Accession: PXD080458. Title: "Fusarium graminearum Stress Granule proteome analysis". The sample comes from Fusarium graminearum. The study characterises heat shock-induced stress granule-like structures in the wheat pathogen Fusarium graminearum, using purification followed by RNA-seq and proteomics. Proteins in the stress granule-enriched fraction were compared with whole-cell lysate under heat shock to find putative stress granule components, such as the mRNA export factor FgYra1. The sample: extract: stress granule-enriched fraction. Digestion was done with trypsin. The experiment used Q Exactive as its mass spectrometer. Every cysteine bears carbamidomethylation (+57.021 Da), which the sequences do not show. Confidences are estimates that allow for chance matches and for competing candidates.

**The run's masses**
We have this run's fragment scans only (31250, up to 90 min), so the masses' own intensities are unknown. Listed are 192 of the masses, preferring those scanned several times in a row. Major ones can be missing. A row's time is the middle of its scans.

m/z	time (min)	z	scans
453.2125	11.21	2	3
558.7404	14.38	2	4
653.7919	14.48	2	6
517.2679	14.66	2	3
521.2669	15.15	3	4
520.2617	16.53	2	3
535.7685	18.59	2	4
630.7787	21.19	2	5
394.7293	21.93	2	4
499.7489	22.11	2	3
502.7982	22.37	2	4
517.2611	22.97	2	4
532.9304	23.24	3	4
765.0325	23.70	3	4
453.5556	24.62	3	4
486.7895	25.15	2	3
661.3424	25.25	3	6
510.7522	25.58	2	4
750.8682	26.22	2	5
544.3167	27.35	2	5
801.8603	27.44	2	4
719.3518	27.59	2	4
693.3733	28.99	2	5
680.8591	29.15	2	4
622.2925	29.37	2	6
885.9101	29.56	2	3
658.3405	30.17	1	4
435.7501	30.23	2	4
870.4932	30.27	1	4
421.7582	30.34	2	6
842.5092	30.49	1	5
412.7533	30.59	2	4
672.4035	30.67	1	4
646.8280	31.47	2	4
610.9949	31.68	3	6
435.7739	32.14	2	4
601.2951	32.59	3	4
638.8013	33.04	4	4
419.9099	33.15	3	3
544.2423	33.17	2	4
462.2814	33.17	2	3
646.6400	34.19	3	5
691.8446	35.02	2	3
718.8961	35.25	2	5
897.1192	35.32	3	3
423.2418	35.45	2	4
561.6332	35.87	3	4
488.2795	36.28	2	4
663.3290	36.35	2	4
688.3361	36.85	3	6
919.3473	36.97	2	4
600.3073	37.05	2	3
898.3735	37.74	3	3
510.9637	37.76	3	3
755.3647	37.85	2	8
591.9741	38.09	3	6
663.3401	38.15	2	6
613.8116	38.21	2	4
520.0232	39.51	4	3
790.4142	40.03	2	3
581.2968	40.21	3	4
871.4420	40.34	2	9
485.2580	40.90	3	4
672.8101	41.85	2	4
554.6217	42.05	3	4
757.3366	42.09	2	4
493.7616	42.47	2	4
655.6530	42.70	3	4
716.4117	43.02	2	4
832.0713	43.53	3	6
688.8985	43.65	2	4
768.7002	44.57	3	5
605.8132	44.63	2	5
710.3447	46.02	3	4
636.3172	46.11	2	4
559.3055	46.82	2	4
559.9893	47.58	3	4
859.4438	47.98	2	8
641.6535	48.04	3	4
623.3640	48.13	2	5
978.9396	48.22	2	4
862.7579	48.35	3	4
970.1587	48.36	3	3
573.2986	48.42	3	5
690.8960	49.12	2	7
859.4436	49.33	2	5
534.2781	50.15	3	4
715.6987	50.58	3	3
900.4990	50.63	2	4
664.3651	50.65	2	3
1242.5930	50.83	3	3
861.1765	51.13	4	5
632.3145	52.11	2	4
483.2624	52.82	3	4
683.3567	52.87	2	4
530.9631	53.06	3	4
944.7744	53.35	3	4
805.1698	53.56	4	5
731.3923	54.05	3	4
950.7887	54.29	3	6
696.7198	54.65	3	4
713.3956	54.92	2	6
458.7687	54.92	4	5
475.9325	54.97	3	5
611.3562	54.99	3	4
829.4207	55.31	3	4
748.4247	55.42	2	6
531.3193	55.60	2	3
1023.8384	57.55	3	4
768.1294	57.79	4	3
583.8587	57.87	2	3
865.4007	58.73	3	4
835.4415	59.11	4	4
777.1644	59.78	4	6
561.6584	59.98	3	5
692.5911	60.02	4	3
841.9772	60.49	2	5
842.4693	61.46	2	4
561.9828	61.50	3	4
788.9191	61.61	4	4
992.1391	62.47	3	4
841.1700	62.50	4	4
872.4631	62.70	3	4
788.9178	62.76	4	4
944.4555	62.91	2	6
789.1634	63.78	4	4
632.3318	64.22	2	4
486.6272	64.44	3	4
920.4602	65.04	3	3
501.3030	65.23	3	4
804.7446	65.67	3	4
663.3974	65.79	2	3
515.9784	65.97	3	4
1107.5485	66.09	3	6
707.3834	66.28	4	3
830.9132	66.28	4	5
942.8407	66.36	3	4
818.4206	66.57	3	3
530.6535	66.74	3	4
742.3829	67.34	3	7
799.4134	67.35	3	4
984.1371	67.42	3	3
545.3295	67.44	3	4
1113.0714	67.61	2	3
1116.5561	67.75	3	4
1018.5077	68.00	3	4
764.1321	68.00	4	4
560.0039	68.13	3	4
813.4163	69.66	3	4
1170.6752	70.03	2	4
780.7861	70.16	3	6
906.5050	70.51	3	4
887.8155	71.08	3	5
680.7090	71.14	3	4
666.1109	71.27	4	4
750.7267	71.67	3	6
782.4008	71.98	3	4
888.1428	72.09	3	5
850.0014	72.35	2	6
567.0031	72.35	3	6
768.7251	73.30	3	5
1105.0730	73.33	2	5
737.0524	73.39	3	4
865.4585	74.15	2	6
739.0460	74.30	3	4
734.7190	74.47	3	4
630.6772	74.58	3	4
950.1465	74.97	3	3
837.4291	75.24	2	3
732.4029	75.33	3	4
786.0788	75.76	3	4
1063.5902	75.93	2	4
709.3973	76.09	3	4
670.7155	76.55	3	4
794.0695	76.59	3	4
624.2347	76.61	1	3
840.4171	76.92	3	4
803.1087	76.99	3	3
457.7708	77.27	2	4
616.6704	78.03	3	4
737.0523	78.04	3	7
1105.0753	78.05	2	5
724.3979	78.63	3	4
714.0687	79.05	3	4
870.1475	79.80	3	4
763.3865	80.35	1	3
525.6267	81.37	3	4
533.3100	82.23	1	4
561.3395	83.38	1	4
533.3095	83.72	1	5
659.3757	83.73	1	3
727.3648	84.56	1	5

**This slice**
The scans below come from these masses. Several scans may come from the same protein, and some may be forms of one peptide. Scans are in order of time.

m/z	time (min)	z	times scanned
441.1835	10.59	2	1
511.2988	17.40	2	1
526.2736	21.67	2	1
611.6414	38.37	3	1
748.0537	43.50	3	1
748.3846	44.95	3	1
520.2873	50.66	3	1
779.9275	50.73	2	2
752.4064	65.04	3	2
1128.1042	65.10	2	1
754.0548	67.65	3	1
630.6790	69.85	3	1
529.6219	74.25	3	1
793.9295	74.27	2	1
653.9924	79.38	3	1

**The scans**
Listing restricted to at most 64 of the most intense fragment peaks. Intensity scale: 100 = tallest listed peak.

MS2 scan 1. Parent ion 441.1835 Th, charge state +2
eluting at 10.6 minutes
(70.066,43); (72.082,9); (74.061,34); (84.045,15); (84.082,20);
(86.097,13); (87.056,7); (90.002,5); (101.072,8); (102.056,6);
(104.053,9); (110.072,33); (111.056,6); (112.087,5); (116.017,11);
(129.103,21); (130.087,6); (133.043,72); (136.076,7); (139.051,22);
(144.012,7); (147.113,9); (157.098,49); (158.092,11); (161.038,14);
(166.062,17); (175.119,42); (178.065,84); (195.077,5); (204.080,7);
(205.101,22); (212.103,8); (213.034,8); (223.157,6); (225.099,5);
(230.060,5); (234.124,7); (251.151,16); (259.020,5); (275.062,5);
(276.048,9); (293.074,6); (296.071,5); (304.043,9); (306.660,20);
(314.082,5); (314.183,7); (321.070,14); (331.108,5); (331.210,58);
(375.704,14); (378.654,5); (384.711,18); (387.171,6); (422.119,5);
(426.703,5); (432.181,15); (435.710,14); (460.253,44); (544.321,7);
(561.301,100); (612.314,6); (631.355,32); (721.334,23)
Shortlist:
1) CCTEGVR - 99%
Labelled peaks: 175.119 (y1), 331.210 (y3), 460.253 (y4), 561.301 (y5), 721.334 (y6), 321.070 (b2), 422.119 (b3), 158.092 (y1-17), 314.183 (y3-17), 133.043 (a1), 293.074 (a2), 432.181 (parent-18^2), 72.082 (Imm-V), 74.061 (Imm-T), 84.045 (Imm-E-18), 102.056 (Imm-E), 112.087 (Imm-R-17)

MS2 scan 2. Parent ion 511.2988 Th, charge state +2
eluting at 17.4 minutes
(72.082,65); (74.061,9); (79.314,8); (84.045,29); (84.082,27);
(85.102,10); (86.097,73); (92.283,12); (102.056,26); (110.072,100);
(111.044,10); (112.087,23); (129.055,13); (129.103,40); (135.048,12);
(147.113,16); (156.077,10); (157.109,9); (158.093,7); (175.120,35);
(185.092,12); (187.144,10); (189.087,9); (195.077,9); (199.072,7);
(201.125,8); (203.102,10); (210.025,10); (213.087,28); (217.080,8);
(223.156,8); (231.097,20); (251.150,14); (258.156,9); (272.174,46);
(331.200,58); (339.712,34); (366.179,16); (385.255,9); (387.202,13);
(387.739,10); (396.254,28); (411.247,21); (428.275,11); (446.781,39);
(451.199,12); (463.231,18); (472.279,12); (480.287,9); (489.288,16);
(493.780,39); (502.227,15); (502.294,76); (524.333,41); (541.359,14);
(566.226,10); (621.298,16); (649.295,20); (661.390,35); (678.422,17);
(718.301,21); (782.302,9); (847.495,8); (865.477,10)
Shortlist:
1) ETIHLRPR - 99%
Labelled peaks: 175.120 (y1), 272.174 (y2), 428.275 (y3), 541.359 (y4), 678.422 (y5), 339.712 (y5^2), 396.254 (y6^2), 446.781 (y7^2), 231.097 (b2), 847.495 (b7), 157.109 (y1-18), 158.093 (y1-17), 411.247 (y3-17), 524.333 (y4-17), 661.390 (y5-17), 331.200 (y5-17^2), 387.739 (y6-17^2), 213.087 (b2-18), 463.231 (b4-18), 102.056 (a1), 203.102 (a2), 502.294 (parent-18^2), 223.156 (internal IH-28), 251.150 (internal IH), 74.061 (Imm-T), 84.045 (Imm-E-18), 86.097 (Imm-L/I), 110.072 (Imm-H), 112.087 (Imm-R-17)

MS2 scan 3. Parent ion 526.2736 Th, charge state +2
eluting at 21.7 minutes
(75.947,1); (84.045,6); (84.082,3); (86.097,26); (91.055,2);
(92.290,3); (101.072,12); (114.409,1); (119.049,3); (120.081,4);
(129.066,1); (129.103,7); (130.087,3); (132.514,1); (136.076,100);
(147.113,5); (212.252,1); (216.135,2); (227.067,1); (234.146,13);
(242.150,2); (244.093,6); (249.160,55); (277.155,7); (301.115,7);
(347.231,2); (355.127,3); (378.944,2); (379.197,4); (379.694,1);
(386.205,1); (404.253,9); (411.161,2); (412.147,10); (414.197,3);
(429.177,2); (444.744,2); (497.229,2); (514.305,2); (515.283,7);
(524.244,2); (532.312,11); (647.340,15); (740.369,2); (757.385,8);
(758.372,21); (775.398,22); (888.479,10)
Shortlist:
1) YLQDQGLSK - 99%
Labelled peaks: 147.113 (y1), 234.146 (y2), 347.231 (y3), 404.253 (y4), 532.312 (y5), 647.340 (y6), 775.398 (y7), 888.479 (y8), 444.744 (y8^2), 277.155 (b2), 129.103 (y1-18), 130.087 (y1-17), 216.135 (y2-18), 514.305 (y5-18), 515.283 (y5-17), 757.385 (y7-18), 758.372 (y7-17), 379.197 (y7-18^2), 379.694 (y7-17^2), 249.160 (a2), 242.150 (internal LQ), 244.093 (internal QD), 301.115 (internal DQG), 386.205 (internal QGLS), 414.197 (internal DQGL), 429.177 (internal QDQG), 84.045 (Imm-Q-17), 84.082 (Imm-K-17), 86.097 (Imm-L/I), 101.072 (Imm-Q), 136.076 (Imm-Y)

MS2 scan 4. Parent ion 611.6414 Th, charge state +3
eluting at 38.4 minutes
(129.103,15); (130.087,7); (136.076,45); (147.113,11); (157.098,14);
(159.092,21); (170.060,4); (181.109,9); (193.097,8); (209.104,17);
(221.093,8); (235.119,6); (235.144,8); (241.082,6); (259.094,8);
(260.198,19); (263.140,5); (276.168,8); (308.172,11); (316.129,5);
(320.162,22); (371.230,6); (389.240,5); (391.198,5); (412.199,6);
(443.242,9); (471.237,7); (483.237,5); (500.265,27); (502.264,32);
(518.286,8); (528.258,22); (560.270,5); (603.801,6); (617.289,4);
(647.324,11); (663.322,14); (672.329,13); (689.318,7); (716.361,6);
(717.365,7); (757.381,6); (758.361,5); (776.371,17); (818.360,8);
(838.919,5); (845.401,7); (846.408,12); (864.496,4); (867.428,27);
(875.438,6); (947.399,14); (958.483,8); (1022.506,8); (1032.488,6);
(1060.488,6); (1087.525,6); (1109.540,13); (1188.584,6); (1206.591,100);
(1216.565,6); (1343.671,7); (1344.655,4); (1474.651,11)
Shortlist:
1) VGYVAHPSFVEEEELK - 99%
Labelled peaks: 147.113 (y1), 260.198 (y2), 389.240 (y3), 518.286 (y4), 647.324 (y5), 776.371 (y6), 875.438 (y7), 1022.506 (y8), 1109.540 (y9), 1206.591 (y10), 603.801 (y10^2), 672.329 (y11^2), 757.381 (y13^2), 838.919 (y14^2), 867.428 (y15^2), 157.098 (b2), 320.162 (b3), 958.483 (b9), 130.087 (y1-17), 371.230 (y3-18), 758.361 (y6-18), 1188.584 (y10-18), 663.322 (y11-18^2), 129.103 (a2), 181.109 (internal AH-28), 193.097 (internal GY-28), 209.104 (internal AH), 221.093 (internal GY), 235.119 (internal HP), 235.144 (internal YV-28), 241.082 (internal EE-18), 259.094 (internal EE), 263.140 (internal YV), 308.172 (internal VAH), 391.198 (internal GYVA), 471.237 (internal YVAH), 560.270 (internal PSFVE), 689.318 (internal PSFVEE), 136.076 (Imm-Y)

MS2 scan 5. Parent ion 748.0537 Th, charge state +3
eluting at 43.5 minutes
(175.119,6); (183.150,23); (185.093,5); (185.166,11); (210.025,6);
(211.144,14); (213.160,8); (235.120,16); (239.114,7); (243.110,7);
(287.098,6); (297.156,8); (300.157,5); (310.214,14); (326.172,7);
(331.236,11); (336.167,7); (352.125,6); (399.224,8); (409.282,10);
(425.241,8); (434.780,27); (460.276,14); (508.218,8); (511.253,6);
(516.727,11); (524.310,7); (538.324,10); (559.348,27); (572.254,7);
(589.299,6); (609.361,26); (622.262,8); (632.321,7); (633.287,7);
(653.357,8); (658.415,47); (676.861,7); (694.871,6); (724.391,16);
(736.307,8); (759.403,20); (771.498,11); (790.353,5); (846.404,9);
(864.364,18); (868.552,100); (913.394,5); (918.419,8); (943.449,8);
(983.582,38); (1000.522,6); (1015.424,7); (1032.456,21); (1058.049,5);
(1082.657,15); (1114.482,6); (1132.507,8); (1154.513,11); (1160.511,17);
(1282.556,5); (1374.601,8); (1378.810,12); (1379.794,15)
Shortlist:
1) GANGDNPHTPAQVDPIVVEAIK - 99%
Labelled peaks: 331.236 (y3), 460.276 (y4), 559.348 (y5), 658.415 (y6), 771.498 (y7), 868.552 (y8), 434.780 (y8^2), 983.582 (y9), 1082.657 (y10), 1378.810 (y13), 1000.522 (y19^2), 243.110 (b3), 864.364 (b9), 1032.456 (b11), 516.727 (b11^2), 1160.511 (b12), 1374.601 (b14), 1015.424 (b11-17), 508.218 (b11-17^2), 572.254 (b12-17^2), 183.150 (internal PI-28), 185.166 (internal IV-28), 211.144 (internal PI), 213.160 (internal IV), 235.120 (internal PH), 239.114 (internal HT), 287.098 (internal NGD), 297.156 (internal PAQ), 300.157 (internal VEA), 310.214 (internal PIV), 326.172 (internal DPI), 336.167 (internal PHT), 399.224 (internal VVEA), 409.282 (internal PIVV), 425.241 (internal VDPI), 511.253 (internal PAQVD), 538.324 (internal PIVVE), 609.361 (internal PIVVEA), 632.321 (internal PHTPAQ)

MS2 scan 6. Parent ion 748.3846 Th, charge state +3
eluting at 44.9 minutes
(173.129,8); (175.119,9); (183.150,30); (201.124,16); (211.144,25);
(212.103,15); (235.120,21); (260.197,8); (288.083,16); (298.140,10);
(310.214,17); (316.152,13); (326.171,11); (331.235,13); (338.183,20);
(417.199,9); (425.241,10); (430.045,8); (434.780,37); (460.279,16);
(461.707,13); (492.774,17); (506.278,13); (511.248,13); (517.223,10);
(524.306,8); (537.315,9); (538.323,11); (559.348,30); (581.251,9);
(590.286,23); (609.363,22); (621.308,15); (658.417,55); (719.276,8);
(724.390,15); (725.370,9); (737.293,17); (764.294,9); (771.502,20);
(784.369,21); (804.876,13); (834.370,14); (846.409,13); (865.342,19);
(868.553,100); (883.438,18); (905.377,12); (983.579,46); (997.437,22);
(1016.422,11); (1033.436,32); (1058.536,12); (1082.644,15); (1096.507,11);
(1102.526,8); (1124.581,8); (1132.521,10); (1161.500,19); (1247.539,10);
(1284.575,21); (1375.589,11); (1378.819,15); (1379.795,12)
Compared with scan 5, the neutral mass is about 0.99 Da heavier. Recurring here: scan 5's y5, y6, y7, y8, y8^2, y9, y10 and y13. Moved by the same mass, divided by the ion's charge: scan 5's b9 to 865.342, b11 to 1033.436, b11^2 to 517.223, b12 to 1161.500, b14 to 1375.589.
Shortlist:
1) GAN[+0.9840]GDNPHTPAQVDPIVVEAIK - 75%
2) GANGDN[+0.9840]PHTPAQVDPIVVEAIK - 15%
Labelled peaks (top candidate): 260.197 (y2), 331.235 (y3), 460.279 (y4), 559.348 (y5), 658.417 (y6), 771.502 (y7), 868.553 (y8), 434.780 (y8^2), 983.579 (y9), 1082.644 (y10), 1378.819 (y13), 764.294 (b8), 865.342 (b9), 1033.436 (b11), 517.223 (b11^2), 1161.500 (b12), 581.251 (b12^2), 1375.589 (b14), 1016.422 (b11-17), 784.369 (b16-18^2), 883.438 (b18-18^2), 183.150 (internal PI-28), 211.144 (internal PI), 212.103 (internal NP), 235.120 (internal PH), 288.083 (internal N[+0.9840]GD), 310.214 (internal PIV), 326.171 (internal DPI), 425.241 (internal VDPI), 538.323 (internal PIVVE), 609.363 (internal PIVVEA)

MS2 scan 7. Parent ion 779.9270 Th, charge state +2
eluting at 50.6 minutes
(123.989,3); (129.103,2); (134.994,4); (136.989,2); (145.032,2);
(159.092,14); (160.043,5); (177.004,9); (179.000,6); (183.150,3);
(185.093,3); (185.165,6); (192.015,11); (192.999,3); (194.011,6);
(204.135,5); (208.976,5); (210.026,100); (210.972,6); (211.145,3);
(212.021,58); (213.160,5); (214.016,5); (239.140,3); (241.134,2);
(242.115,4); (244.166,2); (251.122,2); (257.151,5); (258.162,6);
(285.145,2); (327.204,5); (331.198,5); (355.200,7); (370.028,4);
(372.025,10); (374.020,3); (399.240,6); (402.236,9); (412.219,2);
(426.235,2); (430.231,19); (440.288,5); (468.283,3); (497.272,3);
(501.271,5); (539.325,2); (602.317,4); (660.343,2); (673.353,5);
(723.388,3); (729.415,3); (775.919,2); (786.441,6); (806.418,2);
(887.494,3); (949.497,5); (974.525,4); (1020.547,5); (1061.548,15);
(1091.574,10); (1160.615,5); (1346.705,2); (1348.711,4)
Shortlist:
1) LPSGIAAYLATAPEGK - 99%
Labelled peaks: 204.135 (y2), 430.231 (y4), 501.271 (y5), 602.317 (y6), 673.353 (y7), 786.441 (y8), 949.497 (y9), 1020.547 (y10), 1091.574 (y11), 1348.711 (y14), 723.388 (y15^2), 211.145 (b2), 355.200 (b4), 468.283 (b5), 539.325 (b6), 129.103 (y1-18), 412.219 (y4-18), 183.150 (a2), 327.204 (a4), 440.288 (a5)
Likely also present: VIWVSSSAADVLSPK, 2+, precursor 779.93. Ions: 213.160 (b2), 244.166 (y2), 331.198 (y3), 399.240 (b3), 729.415 (y7), 974.525 (y10), 1061.548 (y11), 1160.615 (y12), 1346.705 (y13)

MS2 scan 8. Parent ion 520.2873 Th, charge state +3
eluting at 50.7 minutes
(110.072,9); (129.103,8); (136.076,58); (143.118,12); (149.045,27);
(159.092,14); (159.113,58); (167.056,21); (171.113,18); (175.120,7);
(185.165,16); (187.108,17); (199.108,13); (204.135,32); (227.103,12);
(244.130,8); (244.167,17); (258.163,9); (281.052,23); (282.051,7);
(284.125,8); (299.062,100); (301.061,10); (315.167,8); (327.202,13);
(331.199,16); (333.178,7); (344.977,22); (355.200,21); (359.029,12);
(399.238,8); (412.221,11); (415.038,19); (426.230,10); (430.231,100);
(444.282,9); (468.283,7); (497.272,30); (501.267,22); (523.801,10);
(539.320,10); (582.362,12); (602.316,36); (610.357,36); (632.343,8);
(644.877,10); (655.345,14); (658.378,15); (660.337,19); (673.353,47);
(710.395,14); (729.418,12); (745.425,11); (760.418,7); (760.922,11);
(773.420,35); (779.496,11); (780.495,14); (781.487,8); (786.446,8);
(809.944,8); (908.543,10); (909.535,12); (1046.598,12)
Same neutral mass as scan 7, at another charge and at about the same time. Recurring here: that scan's b4, b5, b6, y2, y4, y5, y6 and y7.
Shortlist:
1) LPSGIAAYLATAPEGK - 99%
Labelled peaks: 204.135 (y2), 333.178 (y3), 430.231 (y4), 501.267 (y5), 602.316 (y6), 673.353 (y7), 355.200 (b4), 468.283 (b5), 539.320 (b6), 610.357 (b7), 773.420 (b8), 129.103 (y1-18), 187.108 (y2-17), 315.167 (y3-18), 412.221 (y4-18), 655.345 (y7-18), 327.202 (a4), 582.362 (a7), 745.425 (a8), 244.130 (internal ATA), 284.125 (internal PEG), 497.272 (internal PSGIAA), 136.076 (Imm-Y)

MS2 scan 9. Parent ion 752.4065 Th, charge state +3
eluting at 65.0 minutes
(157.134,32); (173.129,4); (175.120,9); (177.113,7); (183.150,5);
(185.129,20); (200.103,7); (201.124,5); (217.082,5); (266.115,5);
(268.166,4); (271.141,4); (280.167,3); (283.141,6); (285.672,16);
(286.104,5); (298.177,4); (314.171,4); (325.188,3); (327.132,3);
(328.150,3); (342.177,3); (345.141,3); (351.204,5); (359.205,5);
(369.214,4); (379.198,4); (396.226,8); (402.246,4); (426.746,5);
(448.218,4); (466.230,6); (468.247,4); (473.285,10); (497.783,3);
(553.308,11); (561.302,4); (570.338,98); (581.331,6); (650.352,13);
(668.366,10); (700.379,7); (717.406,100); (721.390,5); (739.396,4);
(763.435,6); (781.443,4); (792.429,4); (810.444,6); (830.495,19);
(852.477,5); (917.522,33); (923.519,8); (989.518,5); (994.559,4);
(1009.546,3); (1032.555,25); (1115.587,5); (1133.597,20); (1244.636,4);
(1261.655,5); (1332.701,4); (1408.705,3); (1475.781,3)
Shortlist:
1) AIEGPLSIAAAQTDSIFPANLR - 99%
Labelled peaks: 175.120 (y1), 402.246 (y3), 473.285 (y4), 570.338 (y5), 285.672 (y5^2), 717.406 (y6), 359.205 (y6^2), 830.495 (y7), 917.522 (y8), 1032.555 (y9), 1133.597 (y10), 1261.655 (y11), 1332.701 (y12), 185.129 (b2), 314.171 (b3), 468.247 (b5), 581.331 (b6), 668.366 (b7), 781.443 (b8), 852.477 (b9), 923.519 (b10), 994.559 (b11), 553.308 (y5-17), 700.379 (y6-17), 1115.587 (y10-18), 1244.636 (y11-17), 650.352 (b7-18), 763.435 (b8-18), 1408.705 (b15-17), 157.134 (a2), 173.129 (internal LS-28), 200.103 (internal AQ), 201.124 (internal LS), 217.082 (internal TD), 268.166 (internal GPL), 271.141 (internal AAQ), 280.167 (internal PLS-18), 283.141 (internal PAN), 298.177 (internal PLS), 327.132 (internal QTD-18), 342.177 (internal AAAQ), 345.141 (internal QTD), 396.226 (internal PANL)

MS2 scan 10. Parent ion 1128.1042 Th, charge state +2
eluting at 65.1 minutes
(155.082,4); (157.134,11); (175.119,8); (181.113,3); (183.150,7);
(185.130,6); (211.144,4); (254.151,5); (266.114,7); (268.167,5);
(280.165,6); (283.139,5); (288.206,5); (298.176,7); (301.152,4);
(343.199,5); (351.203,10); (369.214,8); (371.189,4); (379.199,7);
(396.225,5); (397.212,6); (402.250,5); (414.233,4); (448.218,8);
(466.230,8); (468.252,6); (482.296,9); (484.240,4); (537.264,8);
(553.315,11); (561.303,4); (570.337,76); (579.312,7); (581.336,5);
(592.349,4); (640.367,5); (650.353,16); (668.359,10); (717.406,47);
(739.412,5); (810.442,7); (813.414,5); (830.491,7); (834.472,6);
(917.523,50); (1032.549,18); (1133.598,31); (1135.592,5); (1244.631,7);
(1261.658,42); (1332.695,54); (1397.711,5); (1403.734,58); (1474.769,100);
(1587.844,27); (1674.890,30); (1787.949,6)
Same neutral mass as scan 9, in a different charge state and at about the same time. Recurring here: that scan's y5, y6, y7, y8, y9, y10, y11 and y12.
Shortlist:
1) AIEGPLSIAAAQTDSIFPANLR - 99%
Labelled peaks: 175.119 (y1), 288.206 (y2), 402.250 (y3), 570.337 (y5), 717.406 (y6), 830.491 (y7), 917.523 (y8), 1032.549 (y9), 1133.598 (y10), 1261.658 (y11), 1332.695 (y12), 1403.734 (y13), 1474.769 (y14), 1587.844 (y15), 1674.890 (y16), 185.130 (b2), 371.189 (b4), 468.252 (b5), 581.336 (b6), 668.359 (b7), 553.315 (y5-17), 1244.631 (y11-17), 650.353 (b7-18), 834.472 (b9-18), 157.134 (a2), 343.199 (a4), 640.367 (a7), 155.082 (internal GP), 183.150 (internal PL-28), 211.144 (internal PL), 268.167 (internal GPL), 280.165 (internal PLS-18), 283.139 (internal PAN), 298.176 (internal PLS), 301.152 (internal AQT), 396.225 (internal PANL), 397.212 (internal IEGP), 482.296 (internal PLSIA)

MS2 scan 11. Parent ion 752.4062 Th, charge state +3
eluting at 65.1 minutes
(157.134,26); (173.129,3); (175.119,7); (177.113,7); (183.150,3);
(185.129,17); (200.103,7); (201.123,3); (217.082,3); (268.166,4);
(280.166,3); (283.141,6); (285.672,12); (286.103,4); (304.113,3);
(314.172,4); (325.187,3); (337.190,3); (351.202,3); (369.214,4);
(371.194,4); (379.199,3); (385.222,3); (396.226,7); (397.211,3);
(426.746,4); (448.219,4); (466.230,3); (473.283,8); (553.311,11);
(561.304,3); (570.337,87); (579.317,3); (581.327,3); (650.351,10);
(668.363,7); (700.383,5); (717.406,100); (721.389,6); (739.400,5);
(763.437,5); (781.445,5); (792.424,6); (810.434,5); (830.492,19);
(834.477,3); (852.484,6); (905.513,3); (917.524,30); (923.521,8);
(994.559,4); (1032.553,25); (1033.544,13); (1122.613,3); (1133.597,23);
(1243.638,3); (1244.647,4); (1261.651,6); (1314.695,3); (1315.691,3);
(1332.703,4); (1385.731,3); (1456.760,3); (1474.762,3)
Same precursor as scan 9 and at about the same time. The peaks in common include scan 9's y5^2, y6, y7, y8, y9, y10, y11 and y12.
Shortlist:
1) AIEGPLSIAAAQTDSIFPANLR - 99%
Labelled peaks: 175.119 (y1), 473.283 (y4), 570.337 (y5), 285.672 (y5^2), 717.406 (y6), 830.492 (y7), 917.524 (y8), 1032.553 (y9), 1133.597 (y10), 1261.651 (y11), 1332.703 (y12), 1474.762 (y14), 185.129 (b2), 314.172 (b3), 371.194 (b4), 581.327 (b6), 668.363 (b7), 781.445 (b8), 852.484 (b9), 923.521 (b10), 994.559 (b11), 1122.613 (b12), 385.222 (y3-17), 553.311 (y5-17), 700.383 (y6-17), 1243.638 (y11-18), 1314.695 (y12-18), 1385.731 (y13-18), 1456.760 (y14-18), 650.351 (b7-18), 763.437 (b8-18), 834.477 (b9-18), 905.513 (b10-18), 157.134 (a2), 173.129 (internal LS-28), 200.103 (internal AQ), 201.123 (internal LS), 217.082 (internal TD), 268.166 (internal GPL), 283.141 (internal PAN), 286.103 (internal TDS-18), 304.113 (internal TDS), 396.226 (internal PANL), 397.211 (internal IEGP), 1315.691 (y12-18 M+1)

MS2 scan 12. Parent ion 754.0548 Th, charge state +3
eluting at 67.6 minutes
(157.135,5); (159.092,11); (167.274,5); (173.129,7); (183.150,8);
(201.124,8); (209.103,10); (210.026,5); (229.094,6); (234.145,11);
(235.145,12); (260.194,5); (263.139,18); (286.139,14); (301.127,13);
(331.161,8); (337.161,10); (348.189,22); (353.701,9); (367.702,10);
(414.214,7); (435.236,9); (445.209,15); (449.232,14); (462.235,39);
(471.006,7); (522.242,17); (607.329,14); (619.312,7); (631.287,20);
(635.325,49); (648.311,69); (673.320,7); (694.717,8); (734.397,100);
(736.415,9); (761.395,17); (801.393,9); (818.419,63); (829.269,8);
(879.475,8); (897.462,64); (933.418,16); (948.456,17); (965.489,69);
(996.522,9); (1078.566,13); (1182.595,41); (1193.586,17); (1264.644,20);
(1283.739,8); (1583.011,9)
Shortlist:
1) AHQGAGIVYVADIFGIWNNSK - 99%
Labelled peaks: 234.145 (y2), 348.189 (y3), 462.235 (y4), 648.311 (y5), 761.395 (y6), 818.419 (y7), 965.489 (y8), 1078.566 (y9), 1193.586 (y10), 1264.644 (y11), 209.103 (b2), 337.161 (b3), 522.242 (b6), 635.325 (b7), 734.397 (b8), 367.702 (b8^2), 897.462 (b9), 449.232 (b9^2), 996.522 (b10), 1182.595 (b12), 331.161 (y3-17), 445.209 (y4-17), 631.287 (y5-17), 801.393 (y7-17), 948.456 (y8-17), 607.329 (a7), 229.094 (internal NN), 235.145 (internal VY-28), 263.139 (internal VY), 286.139 (internal VAD), 301.127 (internal WN), 414.214 (internal IWN), 159.092 (Imm-W)

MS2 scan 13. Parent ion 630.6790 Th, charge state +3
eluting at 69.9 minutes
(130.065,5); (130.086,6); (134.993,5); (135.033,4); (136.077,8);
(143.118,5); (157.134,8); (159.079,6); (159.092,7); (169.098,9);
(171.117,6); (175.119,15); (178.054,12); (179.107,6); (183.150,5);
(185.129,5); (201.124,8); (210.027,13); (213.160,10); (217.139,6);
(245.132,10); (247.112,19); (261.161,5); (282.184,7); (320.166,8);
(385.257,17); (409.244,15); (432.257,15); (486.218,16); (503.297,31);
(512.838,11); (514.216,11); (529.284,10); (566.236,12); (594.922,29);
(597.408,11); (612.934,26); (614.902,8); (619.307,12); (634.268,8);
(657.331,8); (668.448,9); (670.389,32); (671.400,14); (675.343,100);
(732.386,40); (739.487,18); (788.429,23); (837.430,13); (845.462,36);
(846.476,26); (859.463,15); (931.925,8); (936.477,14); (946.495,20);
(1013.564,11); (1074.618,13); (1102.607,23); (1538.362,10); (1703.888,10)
Shortlist:
1) FREWLIVSALGDALSGR - 99%
Labelled peaks: 175.119 (y1), 432.257 (y4), 503.297 (y5), 675.343 (y7), 788.429 (y8), 859.463 (y9), 946.495 (y10), 619.307 (b4), 732.386 (b5), 845.462 (b6), 1102.607 (b9), 657.331 (y7-18), 1013.564 (b8-18), 1074.618 (a9), 157.134 (internal AL-28), 159.079 (internal SA), 185.129 (internal AL), 201.124 (internal LS), 213.160 (internal IV), 159.092 (Imm-W)

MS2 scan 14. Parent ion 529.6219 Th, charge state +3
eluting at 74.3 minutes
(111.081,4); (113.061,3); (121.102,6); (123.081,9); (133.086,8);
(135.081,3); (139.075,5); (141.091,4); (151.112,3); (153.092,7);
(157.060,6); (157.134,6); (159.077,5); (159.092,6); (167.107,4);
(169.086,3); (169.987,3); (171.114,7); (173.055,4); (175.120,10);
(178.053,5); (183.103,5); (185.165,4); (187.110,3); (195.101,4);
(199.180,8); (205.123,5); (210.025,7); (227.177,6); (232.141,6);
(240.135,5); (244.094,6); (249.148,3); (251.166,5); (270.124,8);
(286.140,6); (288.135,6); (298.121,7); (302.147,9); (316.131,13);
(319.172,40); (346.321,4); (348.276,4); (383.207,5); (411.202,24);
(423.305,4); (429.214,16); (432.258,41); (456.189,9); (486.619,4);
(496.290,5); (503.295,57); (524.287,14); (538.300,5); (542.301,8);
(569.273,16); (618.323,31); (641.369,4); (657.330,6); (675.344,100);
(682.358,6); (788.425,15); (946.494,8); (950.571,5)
Against scan 13, this peptide measures about 303.17 Da lighter. The peaks in common include scan 13's y1, y4, y5, y7, y8 and y10. Moved by the same mass: that scan's b4 to 316.131 (b2 here), b5 to 429.214 (b3 here), b6 to 542.301 (b4 here).
Shortlist:
1) EWLIVSALGDALSGR - 99%
Labelled peaks: 175.120 (y1), 232.141 (y2), 319.172 (y3), 432.258 (y4), 503.295 (y5), 618.323 (y6), 675.344 (y7), 788.425 (y8), 946.494 (y10), 316.131 (b2), 429.214 (b3), 542.301 (b4), 641.369 (b5), 302.147 (y3-17), 657.330 (y7-18), 298.121 (b2-18), 411.202 (b3-18), 524.287 (b4-18), 288.135 (a2), 159.077 (internal SA), 171.114 (internal LG), 173.055 (internal GD), 187.110 (internal VS), 199.180 (internal LI-28), 227.177 (internal LI), 244.094 (internal GDA), 286.140 (internal LGD), 159.092 (Imm-W)

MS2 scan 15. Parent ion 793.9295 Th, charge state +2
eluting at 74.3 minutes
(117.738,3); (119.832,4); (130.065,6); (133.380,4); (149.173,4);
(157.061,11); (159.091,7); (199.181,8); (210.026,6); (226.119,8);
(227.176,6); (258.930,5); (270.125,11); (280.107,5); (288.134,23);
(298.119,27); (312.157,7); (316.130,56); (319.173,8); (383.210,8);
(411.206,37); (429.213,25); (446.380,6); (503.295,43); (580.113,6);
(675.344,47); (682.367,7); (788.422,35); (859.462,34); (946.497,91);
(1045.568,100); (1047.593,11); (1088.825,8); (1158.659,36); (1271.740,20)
Same neutral mass as scan 14, at another charge and at about the same time. The peaks in common include scan 14's b2, b3, y3, y5, y7, y8 and y10.
Shortlist:
1) EWLIVSALGDALSGR - 99%
Labelled peaks: 319.173 (y3), 503.295 (y5), 675.344 (y7), 788.422 (y8), 859.462 (y9), 946.497 (y10), 1045.568 (y11), 1158.659 (y12), 1271.740 (y13), 316.130 (b2), 429.213 (b3), 298.119 (b2-18), 411.206 (b3-18), 288.134 (a2), 199.181 (internal LI-28), 227.176 (internal LI), 159.091 (Imm-W)

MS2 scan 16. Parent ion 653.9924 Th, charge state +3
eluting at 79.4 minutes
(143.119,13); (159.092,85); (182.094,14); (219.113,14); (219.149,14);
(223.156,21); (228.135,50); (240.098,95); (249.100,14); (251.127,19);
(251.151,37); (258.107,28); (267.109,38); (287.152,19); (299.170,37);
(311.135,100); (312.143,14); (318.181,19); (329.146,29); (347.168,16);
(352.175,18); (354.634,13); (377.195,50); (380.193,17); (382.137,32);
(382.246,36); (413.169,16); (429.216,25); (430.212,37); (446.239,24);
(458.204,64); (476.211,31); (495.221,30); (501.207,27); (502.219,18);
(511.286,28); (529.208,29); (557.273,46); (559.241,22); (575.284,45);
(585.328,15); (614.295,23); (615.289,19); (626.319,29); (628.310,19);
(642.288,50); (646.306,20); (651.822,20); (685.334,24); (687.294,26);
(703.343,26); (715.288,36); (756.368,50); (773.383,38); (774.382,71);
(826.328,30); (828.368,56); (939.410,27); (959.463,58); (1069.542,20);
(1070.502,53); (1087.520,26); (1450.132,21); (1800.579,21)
Shortlist:
1) EQAFVQAVQWFDEHLI - 99%
Labelled peaks: 382.246 (y3), 511.286 (y4), 626.319 (y5), 773.383 (y6), 959.463 (y7), 1087.520 (y8), 258.107 (b2), 329.146 (b3), 476.211 (b4), 575.284 (b5), 703.343 (b6), 774.382 (b7), 1070.502 (y8-17), 240.098 (b2-18), 311.135 (b3-18), 458.204 (b4-18), 557.273 (b5-18), 685.334 (b6-18), 756.368 (b7-18), 219.113 (internal AF), 223.156 (internal HL-28), 228.135 (internal VQ), 249.100 (internal EH-18), 251.151 (internal HL), 267.109 (internal EH), 299.170 (internal VQA), 318.181 (internal AFV), 380.193 (internal EHL), 382.137 (internal DEH), 446.239 (internal QAFV), 495.221 (internal DEHL), 529.208 (internal FDEH), 159.092 (Imm-W)

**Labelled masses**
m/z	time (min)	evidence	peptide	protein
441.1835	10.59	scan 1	CCTEGVR	Dienelactone hydrolase domain-containing protein (A0A2H3HBX6)
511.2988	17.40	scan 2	ETIHLRPR	Uncharacterized protein (A0A2H3G3C3)
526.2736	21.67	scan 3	YLQDQGLSK	Dienelactone hydrolase domain-containing protein (A0A2H3HBX6)
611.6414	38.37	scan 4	VGYVAHPSFVEEEELK	Dienelactone hydrolase domain-containing protein (A0A2H3HBX6)
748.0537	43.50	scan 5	GANGDNPHTPAQVDPIVVEAIK	Dienelactone hydrolase domain-containing protein (A0A2H3HBX6)
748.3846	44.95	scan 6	GAN[+0.9840]GDNPHTPAQVDPIVVEAIK (site uncertain)	Dienelactone hydrolase domain-containing protein (A0A2H3HBX6)
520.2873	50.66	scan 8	LPSGIAAYLATAPEGK	Dienelactone hydrolase domain-containing protein (A0A2H3HBX6)
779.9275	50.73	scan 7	LPSGIAAYLATAPEGK	Dienelactone hydrolase domain-containing protein (A0A2H3HBX6)
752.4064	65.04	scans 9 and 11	AIEGPLSIAAAQTDSIFPANLR	Dienelactone hydrolase domain-containing protein (A0A2H3HBX6)
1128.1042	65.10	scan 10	AIEGPLSIAAAQTDSIFPANLR	Dienelactone hydrolase domain-containing protein (A0A2H3HBX6)
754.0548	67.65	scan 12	AHQGAGIVYVADIFGIWNNSK	Dienelactone hydrolase domain-containing protein (A0A2H3HBX6)
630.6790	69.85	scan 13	FREWLIVSALGDALSGR	Uncharacterized protein (A0A2H3G3C3)
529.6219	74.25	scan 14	EWLIVSALGDALSGR	Uncharacterized protein (A0A2H3G3C3)
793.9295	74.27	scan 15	EWLIVSALGDALSGR	Uncharacterized protein (A0A2H3G3C3)
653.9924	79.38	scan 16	EQAFVQAVQWFDEHLI	Dienelactone hydrolase domain-containing protein (A0A2H3HBX6)

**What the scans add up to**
- Scans 1, 3, 4, 5, 6, 7, 8, 9, 10, 11, 12 and 16: 8 peptides of Dienelactone hydrolase domain-containing protein (FUG_LOCUS511628, A0A2H3HBX6, Gibberella zeae). These scans cover residues 9-15, 27-63, 103-133, 156-193 and 235-250 of its 250 residues.
- Scans 2, 13, 14 and 15: 3 peptides of Uncharacterized protein (FUG_LOCUS323951, A0A2H3G3C3, Gibberella zeae). These scans cover residues 223-230 and 236-252 of its 324 residues.